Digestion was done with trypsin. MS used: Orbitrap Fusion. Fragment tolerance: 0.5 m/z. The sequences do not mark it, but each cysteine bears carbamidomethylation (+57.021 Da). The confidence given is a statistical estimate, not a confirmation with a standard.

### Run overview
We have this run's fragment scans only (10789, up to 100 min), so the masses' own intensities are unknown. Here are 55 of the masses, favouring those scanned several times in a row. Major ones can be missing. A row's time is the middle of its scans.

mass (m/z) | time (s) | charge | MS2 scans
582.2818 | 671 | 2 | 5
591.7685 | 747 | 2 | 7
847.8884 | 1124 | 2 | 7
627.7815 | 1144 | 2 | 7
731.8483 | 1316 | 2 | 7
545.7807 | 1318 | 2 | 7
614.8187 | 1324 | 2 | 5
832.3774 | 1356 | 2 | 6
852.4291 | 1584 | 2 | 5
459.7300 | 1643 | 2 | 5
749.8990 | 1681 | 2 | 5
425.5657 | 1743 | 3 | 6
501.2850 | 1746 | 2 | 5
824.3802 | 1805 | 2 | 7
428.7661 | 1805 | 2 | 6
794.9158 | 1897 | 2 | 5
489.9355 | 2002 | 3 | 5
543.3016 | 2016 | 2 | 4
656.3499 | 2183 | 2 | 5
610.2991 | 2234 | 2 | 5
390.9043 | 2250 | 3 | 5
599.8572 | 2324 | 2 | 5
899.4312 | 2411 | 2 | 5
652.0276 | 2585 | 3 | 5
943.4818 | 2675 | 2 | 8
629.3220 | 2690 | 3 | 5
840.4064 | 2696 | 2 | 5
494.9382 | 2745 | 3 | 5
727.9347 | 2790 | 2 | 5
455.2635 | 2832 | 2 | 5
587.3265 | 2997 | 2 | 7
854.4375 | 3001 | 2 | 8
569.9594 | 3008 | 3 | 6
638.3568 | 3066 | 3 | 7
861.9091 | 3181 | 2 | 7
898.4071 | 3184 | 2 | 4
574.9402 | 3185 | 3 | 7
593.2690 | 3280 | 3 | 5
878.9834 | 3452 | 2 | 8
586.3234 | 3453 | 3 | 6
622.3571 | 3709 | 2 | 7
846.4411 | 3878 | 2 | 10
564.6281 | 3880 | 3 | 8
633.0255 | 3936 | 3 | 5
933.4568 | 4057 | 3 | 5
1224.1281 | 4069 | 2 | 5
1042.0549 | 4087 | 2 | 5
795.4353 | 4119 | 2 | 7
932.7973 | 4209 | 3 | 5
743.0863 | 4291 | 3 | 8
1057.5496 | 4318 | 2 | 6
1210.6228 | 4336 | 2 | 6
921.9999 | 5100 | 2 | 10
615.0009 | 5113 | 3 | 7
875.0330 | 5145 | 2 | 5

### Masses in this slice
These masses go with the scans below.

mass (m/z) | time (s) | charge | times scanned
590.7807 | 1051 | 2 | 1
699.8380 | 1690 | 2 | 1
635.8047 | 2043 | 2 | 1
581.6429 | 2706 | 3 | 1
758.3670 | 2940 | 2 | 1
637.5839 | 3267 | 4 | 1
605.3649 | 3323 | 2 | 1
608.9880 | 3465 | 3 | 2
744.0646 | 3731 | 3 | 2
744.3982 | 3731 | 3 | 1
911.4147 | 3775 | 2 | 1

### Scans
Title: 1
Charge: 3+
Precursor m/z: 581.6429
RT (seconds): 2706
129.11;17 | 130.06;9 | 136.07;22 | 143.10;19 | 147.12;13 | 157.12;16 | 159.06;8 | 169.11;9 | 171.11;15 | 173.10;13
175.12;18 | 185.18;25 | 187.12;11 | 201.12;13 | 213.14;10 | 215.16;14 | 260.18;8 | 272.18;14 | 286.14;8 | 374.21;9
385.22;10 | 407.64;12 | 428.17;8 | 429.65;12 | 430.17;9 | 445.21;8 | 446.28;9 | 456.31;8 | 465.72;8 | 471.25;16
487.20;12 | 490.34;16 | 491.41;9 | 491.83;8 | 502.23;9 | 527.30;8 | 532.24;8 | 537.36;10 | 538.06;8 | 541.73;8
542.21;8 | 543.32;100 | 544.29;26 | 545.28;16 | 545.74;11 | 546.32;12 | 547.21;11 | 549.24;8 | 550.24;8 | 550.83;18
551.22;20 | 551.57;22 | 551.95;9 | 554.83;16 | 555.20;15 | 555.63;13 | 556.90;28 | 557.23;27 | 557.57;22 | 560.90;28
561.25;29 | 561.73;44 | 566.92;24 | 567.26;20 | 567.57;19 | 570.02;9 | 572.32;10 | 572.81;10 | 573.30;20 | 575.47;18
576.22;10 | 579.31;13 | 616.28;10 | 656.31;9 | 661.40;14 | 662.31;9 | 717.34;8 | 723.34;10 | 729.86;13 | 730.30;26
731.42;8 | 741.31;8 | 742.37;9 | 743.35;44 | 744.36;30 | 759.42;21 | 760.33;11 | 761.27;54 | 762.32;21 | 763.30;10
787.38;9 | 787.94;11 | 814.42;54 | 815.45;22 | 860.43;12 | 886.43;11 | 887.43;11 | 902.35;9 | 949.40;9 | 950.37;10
Identified fragments:
- y1+, 175.12
- y8++, 407.64
- b8++, 429.65
- y4+, 446.28
- b9-H2O++, 456.31
- y5+, 543.32
- y11++, 549.24
- y6+, 656.31
- y7+, 743.35
- b7+, 761.27
- b7+ iso1, 762.32
- y8+, 814.42
- y8+ iso1, 815.45
Best candidate: VM(ox)LGETNPAASLPGTIR
Estimated confidence: 98%

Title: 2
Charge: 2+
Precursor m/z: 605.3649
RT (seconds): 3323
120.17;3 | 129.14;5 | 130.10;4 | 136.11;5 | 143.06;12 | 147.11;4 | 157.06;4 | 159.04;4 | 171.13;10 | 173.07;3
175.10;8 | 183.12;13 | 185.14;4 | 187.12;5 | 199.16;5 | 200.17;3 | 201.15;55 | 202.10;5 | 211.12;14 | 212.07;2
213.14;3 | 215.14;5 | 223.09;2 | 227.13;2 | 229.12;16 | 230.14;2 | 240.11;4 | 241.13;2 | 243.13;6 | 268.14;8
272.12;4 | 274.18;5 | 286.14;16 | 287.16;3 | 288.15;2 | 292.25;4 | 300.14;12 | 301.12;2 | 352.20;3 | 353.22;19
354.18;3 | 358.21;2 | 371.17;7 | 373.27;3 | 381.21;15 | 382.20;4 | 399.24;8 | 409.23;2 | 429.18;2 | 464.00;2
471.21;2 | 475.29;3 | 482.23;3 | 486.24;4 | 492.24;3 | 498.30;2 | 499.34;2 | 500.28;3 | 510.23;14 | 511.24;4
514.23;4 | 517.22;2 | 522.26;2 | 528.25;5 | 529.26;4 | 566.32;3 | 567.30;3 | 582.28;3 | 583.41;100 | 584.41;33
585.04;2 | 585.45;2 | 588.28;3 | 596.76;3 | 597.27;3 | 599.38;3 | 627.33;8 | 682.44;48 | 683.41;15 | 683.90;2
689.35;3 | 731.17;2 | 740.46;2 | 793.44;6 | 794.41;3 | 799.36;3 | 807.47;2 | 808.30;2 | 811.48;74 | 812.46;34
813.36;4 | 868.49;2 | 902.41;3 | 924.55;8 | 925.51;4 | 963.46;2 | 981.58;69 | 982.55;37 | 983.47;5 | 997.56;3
Identified fragments:
- y1-H2O+, 157.06
- y1+, 175.10
- a2+, 201.15
- b2-H2O+, 211.12
- b2+, 229.12
- a3+, 272.12
- y2+, 274.18
- b3+, 300.14
- b4-H2O+, 381.21
- b4-H2O+ iso1, 382.20
- b4+, 399.24
- y4+, 486.24
- b5-H2O+, 510.23
- b5-H2O+ iso1, 511.24
- b5+, 528.25
- y5-NH3+, 566.32
- y5+, 583.41
- y5+ iso1, 584.41
- b6+, 627.33
- y6+, 682.44
- y6+ iso1, 683.41
- y7-H2O+, 793.44
- y7+, 811.48
- y7+ iso1, 812.46
- y9+, 981.58
- y9+ iso1, 982.55
Best candidate: EVAVEVPVLVR
Estimated confidence: 99%

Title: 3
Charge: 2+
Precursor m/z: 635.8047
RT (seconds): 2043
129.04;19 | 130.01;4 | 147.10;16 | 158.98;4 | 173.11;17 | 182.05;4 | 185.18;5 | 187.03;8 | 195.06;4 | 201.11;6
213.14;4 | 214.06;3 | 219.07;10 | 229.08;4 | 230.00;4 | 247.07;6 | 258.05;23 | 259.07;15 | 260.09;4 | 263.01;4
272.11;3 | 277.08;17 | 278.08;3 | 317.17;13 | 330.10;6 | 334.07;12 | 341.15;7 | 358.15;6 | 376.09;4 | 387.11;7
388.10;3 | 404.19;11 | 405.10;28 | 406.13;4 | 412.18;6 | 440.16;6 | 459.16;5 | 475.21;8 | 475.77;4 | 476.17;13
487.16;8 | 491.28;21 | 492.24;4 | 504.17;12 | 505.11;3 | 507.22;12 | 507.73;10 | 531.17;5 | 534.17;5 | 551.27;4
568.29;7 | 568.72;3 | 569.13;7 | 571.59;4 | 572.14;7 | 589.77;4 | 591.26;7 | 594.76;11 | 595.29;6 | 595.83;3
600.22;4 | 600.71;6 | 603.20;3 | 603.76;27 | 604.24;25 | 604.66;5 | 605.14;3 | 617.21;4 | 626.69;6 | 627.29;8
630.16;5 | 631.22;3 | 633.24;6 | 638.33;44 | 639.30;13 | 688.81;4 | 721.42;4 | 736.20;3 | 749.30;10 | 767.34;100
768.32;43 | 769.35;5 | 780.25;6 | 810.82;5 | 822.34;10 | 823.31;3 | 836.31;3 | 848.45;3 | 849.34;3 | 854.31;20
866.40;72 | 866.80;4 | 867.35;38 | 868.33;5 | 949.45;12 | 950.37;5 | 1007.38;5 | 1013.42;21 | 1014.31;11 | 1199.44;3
Identified fragments:
- b2+, 129.04
- y1+, 147.10
- b3+, 258.05
- y3+, 317.17
- y4+, 404.19
- b4+, 405.10
- b4+ iso1, 406.13
- a5+, 476.17
- y5+, 491.28
- y5+ iso1, 492.24
- b5+, 504.17
- b5+ iso1, 505.11
- y9++, 507.22
- b6+, 633.24
- y6+, 638.33
- y6+ iso1, 639.30
- y7-H2O+, 749.30
- y7+, 767.34
- y7+ iso1, 768.32
- b7+, 780.25
- y8-H2O+, 848.45
- y8+, 866.40
- y9+, 1013.42
- y9+ iso1, 1014.31
- y11+, 1199.44
Best candidate: AGEM(ox)VEFSSGLK
Estimated confidence: 99%

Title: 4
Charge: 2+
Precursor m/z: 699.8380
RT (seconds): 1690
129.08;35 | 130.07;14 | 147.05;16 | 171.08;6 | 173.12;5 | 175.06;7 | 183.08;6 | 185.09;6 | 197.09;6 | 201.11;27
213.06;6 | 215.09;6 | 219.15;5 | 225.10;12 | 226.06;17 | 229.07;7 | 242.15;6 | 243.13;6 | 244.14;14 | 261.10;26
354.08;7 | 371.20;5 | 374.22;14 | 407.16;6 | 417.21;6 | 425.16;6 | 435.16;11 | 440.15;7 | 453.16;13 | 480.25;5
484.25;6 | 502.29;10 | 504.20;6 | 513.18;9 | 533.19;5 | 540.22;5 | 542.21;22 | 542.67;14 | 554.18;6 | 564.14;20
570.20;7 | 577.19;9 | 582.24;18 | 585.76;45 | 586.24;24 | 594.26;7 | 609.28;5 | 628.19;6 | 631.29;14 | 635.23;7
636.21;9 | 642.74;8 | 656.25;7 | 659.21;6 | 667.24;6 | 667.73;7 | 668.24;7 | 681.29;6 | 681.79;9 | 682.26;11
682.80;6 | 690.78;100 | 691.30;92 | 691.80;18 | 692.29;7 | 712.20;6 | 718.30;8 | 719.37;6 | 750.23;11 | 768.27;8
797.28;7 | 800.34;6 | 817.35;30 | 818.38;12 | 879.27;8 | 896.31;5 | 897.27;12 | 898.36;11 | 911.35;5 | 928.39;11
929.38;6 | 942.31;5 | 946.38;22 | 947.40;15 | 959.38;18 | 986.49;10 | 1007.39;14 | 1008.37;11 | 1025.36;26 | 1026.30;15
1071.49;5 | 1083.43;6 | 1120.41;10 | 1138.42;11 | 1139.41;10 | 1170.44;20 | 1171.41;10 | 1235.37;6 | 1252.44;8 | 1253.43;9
Identified fragments:
- y1-H2O+, 129.08
- y1+, 147.05
- a2+, 201.11
- b2+, 229.07
- y2-NH3+, 244.14
- y2+, 261.10
- y3+, 374.22
- a4+, 425.16
- b4-H2O+, 435.16
- b4+, 453.16
- y4-H2O+, 484.25
- y4+, 502.29
- b8++, 513.18
- y8++, 542.21
- a5+, 554.18
- b5-H2O+, 564.14
- b5+, 582.24
- y9++, 585.76
- y5+, 631.29
- y10++, 635.23
- precursor-H2O++, 690.78
- b6-H2O+, 750.23
- b6+, 768.27
- y6-NH3+, 800.34
- y6+, 817.35
- y6+ iso1, 818.38
- b7-H2O+, 879.27
- b7+, 897.27
- y7-H2O+, 928.39
- y7+, 946.38
- y7+ iso1, 947.40
- b8-H2O+, 1007.39
- b8+, 1025.36
- b8+ iso1, 1026.30
- y8+, 1083.43
- b9-H2O+, 1120.41
- b9+, 1138.42
- b9+ iso1, 1139.41
- y9+, 1170.44
- y9+ iso1, 1171.41
Best candidate: EVSHEWEQLNK
Estimated confidence: 99%

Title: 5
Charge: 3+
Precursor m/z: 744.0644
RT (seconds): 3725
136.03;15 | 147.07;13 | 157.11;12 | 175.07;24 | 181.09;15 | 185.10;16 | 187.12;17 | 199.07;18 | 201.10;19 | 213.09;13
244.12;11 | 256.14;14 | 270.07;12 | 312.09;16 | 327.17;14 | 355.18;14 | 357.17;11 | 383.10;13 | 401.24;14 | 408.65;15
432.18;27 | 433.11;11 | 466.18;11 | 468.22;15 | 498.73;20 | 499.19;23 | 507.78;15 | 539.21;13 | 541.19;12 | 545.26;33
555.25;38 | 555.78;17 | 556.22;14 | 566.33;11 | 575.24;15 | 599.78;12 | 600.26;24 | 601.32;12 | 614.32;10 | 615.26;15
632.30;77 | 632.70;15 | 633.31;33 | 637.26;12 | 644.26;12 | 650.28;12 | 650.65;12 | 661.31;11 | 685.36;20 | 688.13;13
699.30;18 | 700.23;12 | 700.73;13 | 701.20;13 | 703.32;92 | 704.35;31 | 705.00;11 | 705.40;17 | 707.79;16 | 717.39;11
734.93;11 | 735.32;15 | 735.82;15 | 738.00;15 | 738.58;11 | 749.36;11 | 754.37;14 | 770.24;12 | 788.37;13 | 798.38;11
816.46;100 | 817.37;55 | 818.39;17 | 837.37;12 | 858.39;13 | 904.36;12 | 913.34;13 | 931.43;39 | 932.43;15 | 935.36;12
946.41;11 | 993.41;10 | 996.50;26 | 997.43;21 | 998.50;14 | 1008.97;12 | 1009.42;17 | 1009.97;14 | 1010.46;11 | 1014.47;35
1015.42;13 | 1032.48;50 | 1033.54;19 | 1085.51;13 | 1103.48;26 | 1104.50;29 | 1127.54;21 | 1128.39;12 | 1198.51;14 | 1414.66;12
Identified fragments:
- imm. Y, 136.03
- y1-H2O+, 157.11
- y1+, 175.07
- y7++ or b8++, 408.65
- y3+, 432.18
- y3+ iso1, 433.11
- b5+, 468.22
- b10++, 507.78
- y4+, 545.26
- b11-H2O++, 555.25
- b12++ or y11-H2O++, 599.78
- y5-H2O+, 614.32
- y5-NH3+, 615.26
- y5+, 632.30
- b13++ or y12-H2O++, 650.28
- y6-H2O+, 685.36
- y6+, 703.32
- y6+ iso1, 704.35
- y13++ or b14++, 707.79
- a8+, 788.37
- b8-H2O+ or y7-H2O+, 798.38
- y7+, 816.46
- y7+ iso1, 817.37
- b9+ or y8-H2O+, 913.34
- y8+, 931.43
- y8+ iso1, 932.43
- b10-H2O+, 996.50
- b10-H2O+ iso1, 997.43
- b10+, 1014.47
- y9+, 1032.48
- y9+ iso1, 1033.54
- y10+, 1103.48
- b11+, 1127.54
- b11+ iso1, 1128.39
- b12+, 1198.51
- y13+ or b14+, 1414.66
Best candidate: IPSAVGYQPTLATDLASLQER
Estimated confidence: 99%

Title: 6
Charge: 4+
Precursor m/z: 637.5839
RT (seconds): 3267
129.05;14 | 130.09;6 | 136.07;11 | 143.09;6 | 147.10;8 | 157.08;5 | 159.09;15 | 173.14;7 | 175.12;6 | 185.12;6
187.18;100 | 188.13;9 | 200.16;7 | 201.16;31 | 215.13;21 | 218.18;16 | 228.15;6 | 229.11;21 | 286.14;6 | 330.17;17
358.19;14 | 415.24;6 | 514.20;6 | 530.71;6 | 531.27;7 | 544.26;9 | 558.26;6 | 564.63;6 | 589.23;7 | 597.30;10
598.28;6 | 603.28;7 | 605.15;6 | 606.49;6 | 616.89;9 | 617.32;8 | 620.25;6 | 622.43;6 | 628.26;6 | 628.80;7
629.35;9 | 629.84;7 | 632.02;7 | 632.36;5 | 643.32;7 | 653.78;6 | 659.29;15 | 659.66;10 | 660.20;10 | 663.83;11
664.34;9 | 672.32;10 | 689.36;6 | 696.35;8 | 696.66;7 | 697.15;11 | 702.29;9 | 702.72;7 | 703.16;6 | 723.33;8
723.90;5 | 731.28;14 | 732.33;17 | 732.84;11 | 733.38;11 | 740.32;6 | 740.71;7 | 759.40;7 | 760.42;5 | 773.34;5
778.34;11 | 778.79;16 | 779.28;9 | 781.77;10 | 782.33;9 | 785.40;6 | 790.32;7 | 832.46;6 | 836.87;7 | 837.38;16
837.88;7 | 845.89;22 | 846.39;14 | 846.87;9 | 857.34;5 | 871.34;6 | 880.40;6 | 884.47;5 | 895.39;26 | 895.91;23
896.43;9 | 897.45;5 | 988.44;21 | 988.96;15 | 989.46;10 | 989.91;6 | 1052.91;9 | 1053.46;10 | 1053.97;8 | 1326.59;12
Identified fragments:
- y1-H2O+, 129.05
- y1+, 147.10
- imm. W, 159.09
- a2+, 187.18
- y2-H2O+, 200.16
- y2-NH3+, 201.16
- b2+, 215.13
- y2+, 218.18
- b3+, 330.17
- a4+, 415.24
- a5+, 544.26
- y18+++ or b11++, 659.66
- y13++, 663.83
- y14-H2O++, 723.33
- y7+, 731.28
- y14++, 732.33
- y15++, 781.77
- y16++, 845.89
- b7+, 857.34
- y17++, 895.39
- y18++, 988.44
- y19++, 1052.91
- y13+, 1326.59
Best candidate: TIDLEWVQVHPTGLVKPDDADAK
Estimated confidence: 99%

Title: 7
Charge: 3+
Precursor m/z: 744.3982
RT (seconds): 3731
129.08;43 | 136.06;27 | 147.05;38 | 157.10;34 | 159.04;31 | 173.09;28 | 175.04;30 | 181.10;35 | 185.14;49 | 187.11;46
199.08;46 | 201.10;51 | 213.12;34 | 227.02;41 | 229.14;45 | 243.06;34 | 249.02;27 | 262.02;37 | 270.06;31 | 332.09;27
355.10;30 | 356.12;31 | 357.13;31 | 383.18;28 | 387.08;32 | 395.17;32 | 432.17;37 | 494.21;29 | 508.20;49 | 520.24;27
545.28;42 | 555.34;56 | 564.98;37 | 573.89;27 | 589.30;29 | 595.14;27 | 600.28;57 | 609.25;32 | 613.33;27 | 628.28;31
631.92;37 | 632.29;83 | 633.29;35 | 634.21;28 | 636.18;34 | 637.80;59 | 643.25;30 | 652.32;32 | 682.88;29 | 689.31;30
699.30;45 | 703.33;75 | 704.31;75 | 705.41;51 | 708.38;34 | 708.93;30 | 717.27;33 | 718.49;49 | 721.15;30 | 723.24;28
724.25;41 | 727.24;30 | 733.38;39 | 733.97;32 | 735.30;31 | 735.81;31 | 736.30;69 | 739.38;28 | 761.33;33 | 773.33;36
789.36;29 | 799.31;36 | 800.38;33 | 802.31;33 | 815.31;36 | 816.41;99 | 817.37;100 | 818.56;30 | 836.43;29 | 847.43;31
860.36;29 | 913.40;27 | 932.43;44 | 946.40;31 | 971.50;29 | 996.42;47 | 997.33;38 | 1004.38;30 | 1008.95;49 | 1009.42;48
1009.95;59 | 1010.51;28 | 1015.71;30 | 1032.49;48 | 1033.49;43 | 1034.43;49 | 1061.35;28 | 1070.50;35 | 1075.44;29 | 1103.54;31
Identified fragments:
- imm. Y, 136.06
- y1-H2O+, 157.10
- y1+, 175.04
- a3+, 270.06
- y3+, 432.17
- y4+, 545.28
- y11++, 609.25
- y5+, 632.29
- y5+ iso1, 633.29
- y6+, 703.33
- y7+ or b8+, 816.41
- b9+, 913.40
- y9+, 1032.49
- y10+, 1103.54
Best candidate: IPSAVGYQPTLATDLASLQER as its M+1 isotope
Estimated confidence: 65%
Lower-ranked matches: IPSAVGYQ(deam)PTLATDLASLQER - 5%

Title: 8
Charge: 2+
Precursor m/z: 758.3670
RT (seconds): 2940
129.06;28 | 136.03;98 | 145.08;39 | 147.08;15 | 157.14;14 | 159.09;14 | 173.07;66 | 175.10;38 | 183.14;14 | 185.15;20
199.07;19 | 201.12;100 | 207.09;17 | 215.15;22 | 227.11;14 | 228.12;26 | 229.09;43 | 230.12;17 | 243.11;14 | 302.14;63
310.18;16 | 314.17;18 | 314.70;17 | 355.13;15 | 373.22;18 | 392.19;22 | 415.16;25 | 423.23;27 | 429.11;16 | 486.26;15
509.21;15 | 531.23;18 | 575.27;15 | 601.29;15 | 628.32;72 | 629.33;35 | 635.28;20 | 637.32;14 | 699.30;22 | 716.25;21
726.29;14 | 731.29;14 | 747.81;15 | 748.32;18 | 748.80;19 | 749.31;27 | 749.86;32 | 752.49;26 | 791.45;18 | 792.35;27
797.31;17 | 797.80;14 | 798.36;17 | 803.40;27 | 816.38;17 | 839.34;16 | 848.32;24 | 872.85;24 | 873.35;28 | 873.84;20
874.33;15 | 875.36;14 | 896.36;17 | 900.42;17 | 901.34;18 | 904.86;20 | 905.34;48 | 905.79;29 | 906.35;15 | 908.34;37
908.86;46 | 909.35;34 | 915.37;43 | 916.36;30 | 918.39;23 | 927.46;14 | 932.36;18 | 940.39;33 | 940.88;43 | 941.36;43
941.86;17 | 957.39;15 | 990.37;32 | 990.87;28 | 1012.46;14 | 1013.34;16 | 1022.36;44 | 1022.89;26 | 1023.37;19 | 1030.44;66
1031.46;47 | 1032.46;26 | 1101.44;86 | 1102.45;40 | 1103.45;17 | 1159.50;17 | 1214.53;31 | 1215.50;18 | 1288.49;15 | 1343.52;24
Identified fragments:
- y1-H2O+, 129.06
- imm. Y, 136.03
- a2+, 145.08
- y1+, 147.08
- b2+, 173.07
- b3+, 302.14
- y2+, 310.18
- b4+, 415.16
- y3+, 423.23
- b5+, 486.26
- b6+, 601.29
- y5+, 637.32
- precursor-H2O++, 749.31
- y7+, 915.37
- y7+ iso1, 916.36
- y8-H2O+, 1012.46
- y8+, 1030.44
- y8+ iso1, 1031.46
- y9+, 1101.44
- y9+ iso1, 1102.45
- y10+, 1214.53
- y10+ iso1, 1215.50
- y11+, 1343.52
Best candidate: TAELADYDDVLYK
Estimated confidence: 99%

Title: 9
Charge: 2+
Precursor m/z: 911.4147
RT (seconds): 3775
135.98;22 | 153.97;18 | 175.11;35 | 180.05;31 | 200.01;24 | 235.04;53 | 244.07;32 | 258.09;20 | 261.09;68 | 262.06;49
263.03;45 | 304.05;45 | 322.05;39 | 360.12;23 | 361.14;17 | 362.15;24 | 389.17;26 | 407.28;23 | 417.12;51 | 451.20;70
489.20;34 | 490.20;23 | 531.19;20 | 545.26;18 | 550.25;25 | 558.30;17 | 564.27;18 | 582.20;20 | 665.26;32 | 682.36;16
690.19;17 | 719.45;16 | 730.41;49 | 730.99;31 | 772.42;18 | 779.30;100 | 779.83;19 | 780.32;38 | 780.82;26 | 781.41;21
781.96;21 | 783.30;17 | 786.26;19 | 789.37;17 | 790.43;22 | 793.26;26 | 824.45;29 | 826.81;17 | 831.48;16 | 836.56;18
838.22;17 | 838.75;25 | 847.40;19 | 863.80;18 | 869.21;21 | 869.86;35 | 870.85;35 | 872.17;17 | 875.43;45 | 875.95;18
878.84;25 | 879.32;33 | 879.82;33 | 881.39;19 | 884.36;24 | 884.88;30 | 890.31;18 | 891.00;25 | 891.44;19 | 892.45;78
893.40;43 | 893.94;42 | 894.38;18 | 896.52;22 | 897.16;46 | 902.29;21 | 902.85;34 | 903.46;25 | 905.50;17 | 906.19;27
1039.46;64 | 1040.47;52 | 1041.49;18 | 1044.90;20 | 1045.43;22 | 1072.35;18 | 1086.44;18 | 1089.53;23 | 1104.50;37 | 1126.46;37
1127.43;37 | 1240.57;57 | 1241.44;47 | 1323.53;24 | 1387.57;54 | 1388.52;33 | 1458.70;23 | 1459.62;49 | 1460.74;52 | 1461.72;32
Identified fragments:
- y1+, 175.11
- b2+, 235.04
- y2+ or b3-H2O+, 304.05
- b3+, 322.05
- b4-H2O+, 417.12
- y3+, 451.20
- y4+, 550.25
- b5-H2O+ or y9++, 564.27
- b5+, 582.20
- y5+, 665.26
- y6+, 779.30
- b7+, 783.30
- y7+, 892.45
- y7+ iso1, 893.40
- y8+, 1039.46
- y8+ iso1, 1040.47
- y9+, 1126.46
- y10+, 1240.57
- y10+ iso1, 1241.44
- y11+, 1387.57
- y11+ iso1, 1388.52
Best candidate: SM(ox)SIM(ox)NSFINDVFER
Estimated confidence: 99%

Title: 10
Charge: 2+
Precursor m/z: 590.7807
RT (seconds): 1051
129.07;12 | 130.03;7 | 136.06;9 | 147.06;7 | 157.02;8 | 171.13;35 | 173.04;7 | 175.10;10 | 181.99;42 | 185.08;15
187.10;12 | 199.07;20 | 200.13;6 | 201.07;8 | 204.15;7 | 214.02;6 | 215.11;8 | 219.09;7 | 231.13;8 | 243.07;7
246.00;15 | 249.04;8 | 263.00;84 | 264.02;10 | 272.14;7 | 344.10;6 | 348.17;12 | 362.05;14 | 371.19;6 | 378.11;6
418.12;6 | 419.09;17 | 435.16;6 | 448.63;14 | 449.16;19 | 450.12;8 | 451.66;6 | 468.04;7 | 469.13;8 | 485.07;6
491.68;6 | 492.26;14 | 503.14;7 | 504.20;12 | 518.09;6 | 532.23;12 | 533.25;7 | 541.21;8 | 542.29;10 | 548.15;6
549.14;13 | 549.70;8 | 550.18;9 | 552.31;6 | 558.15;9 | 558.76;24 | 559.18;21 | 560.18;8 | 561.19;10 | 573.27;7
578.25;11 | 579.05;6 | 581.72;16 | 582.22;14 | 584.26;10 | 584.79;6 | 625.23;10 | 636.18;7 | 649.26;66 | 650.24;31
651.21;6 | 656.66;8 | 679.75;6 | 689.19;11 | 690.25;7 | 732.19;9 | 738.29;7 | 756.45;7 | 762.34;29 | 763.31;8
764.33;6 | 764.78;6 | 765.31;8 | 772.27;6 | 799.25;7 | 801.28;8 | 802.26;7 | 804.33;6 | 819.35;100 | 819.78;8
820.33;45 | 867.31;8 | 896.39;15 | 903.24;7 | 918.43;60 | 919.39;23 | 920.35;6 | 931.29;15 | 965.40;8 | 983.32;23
Identified fragments:
- y1-H2O+, 129.07
- y1+, 147.06
- y2+, 204.15
- b2+, 263.00
- b3-H2O+, 344.10
- y4+, 348.17
- b3+, 362.05
- b4+, 419.09
- y5+, 449.16
- a5+, 504.20
- b5+, 532.23
- y6-NH3+, 561.19
- y6+, 578.25
- precursor-H2O++, 581.72
- y7+, 649.26
- y7+ iso1, 650.24
- b7+, 732.19
- y8+, 762.34
- y8+ iso1, 763.31
- y9+, 819.35
- y10+, 918.43
- y10+ iso1, 919.39
Best candidate: DM(ox)VGIAETGSGK
Estimated confidence: 98%

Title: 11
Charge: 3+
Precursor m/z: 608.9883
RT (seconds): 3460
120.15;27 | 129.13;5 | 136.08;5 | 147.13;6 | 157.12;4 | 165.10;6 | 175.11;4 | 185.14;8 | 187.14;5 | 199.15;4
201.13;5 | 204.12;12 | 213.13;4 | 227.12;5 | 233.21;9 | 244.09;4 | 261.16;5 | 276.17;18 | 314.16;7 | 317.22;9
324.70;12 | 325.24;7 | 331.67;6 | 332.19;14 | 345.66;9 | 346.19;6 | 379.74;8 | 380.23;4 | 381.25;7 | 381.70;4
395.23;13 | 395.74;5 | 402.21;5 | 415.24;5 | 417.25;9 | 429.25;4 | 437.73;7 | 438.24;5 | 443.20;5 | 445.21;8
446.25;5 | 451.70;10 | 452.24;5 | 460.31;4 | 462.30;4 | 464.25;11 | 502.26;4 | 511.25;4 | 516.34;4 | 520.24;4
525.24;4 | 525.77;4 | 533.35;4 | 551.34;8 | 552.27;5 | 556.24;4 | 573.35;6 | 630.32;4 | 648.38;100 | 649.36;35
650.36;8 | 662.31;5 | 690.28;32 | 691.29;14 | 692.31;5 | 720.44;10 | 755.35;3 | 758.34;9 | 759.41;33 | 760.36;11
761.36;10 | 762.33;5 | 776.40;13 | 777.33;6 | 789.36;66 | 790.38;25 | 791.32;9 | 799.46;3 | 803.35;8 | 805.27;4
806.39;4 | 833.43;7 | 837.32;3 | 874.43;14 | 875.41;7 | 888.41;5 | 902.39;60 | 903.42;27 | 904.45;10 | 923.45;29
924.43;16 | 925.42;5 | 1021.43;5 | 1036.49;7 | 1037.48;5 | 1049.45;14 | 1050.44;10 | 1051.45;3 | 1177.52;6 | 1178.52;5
Identified fragments:
- imm. F, 120.15
- y1+, 147.13
- y2+, 204.12
- a2+ or y5++, 276.17
- y3+, 317.22
- y6++, 324.70
- b5++, 345.66
- y7-H2O++, 379.74
- b6++, 395.23
- b7++, 451.70
- y8++, 462.30
- y4+, 464.25
- b8++, 525.24
- y5+, 551.34
- y6-H2O+, 630.32
- y6+, 648.38
- y6+ iso1, 649.36
- b5+, 690.28
- b5+ iso1, 691.29
- y7-NH3+, 759.41
- y7-NH3+ iso1, 760.36
- y7+, 776.40
- y7+ iso1, 777.33
- b6+, 789.36
- b6+ iso1, 790.38
- b7+, 902.39
- b7+ iso1, 903.42
- y8+, 923.45
- y8+ iso1, 924.43
- y9+, 1036.49
- y9+ iso1, 1037.48
- b8+, 1049.45
- b8+ iso1, 1050.44
- b9+, 1177.52
- b9+ iso1, 1178.52
Best candidate: FRCPEVLFQPSFIGK
Estimated confidence: 99%

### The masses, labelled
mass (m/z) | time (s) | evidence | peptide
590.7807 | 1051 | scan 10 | DM(ox)VGIAETGSGK
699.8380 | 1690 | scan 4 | EVSHEWEQLNK
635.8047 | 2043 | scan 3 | AGEM(ox)VEFSSGLK
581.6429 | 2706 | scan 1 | VM(ox)LGETNPAASLPGTIR
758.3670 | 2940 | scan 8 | TAELADYDDVLYK
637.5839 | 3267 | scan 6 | TIDLEWVQVHPTGLVKPDDADAK
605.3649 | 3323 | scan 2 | EVAVEVPVLVR
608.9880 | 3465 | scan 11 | FRCPEVLFQPSFIGK
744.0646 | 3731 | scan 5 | IPSAVGYQPTLATDLASLQER
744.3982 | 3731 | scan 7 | IPSAVGYQPTLATDLASLQER as its M+1 isotope (uncertain)
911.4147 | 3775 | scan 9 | SM(ox)SIM(ox)NSFINDVFER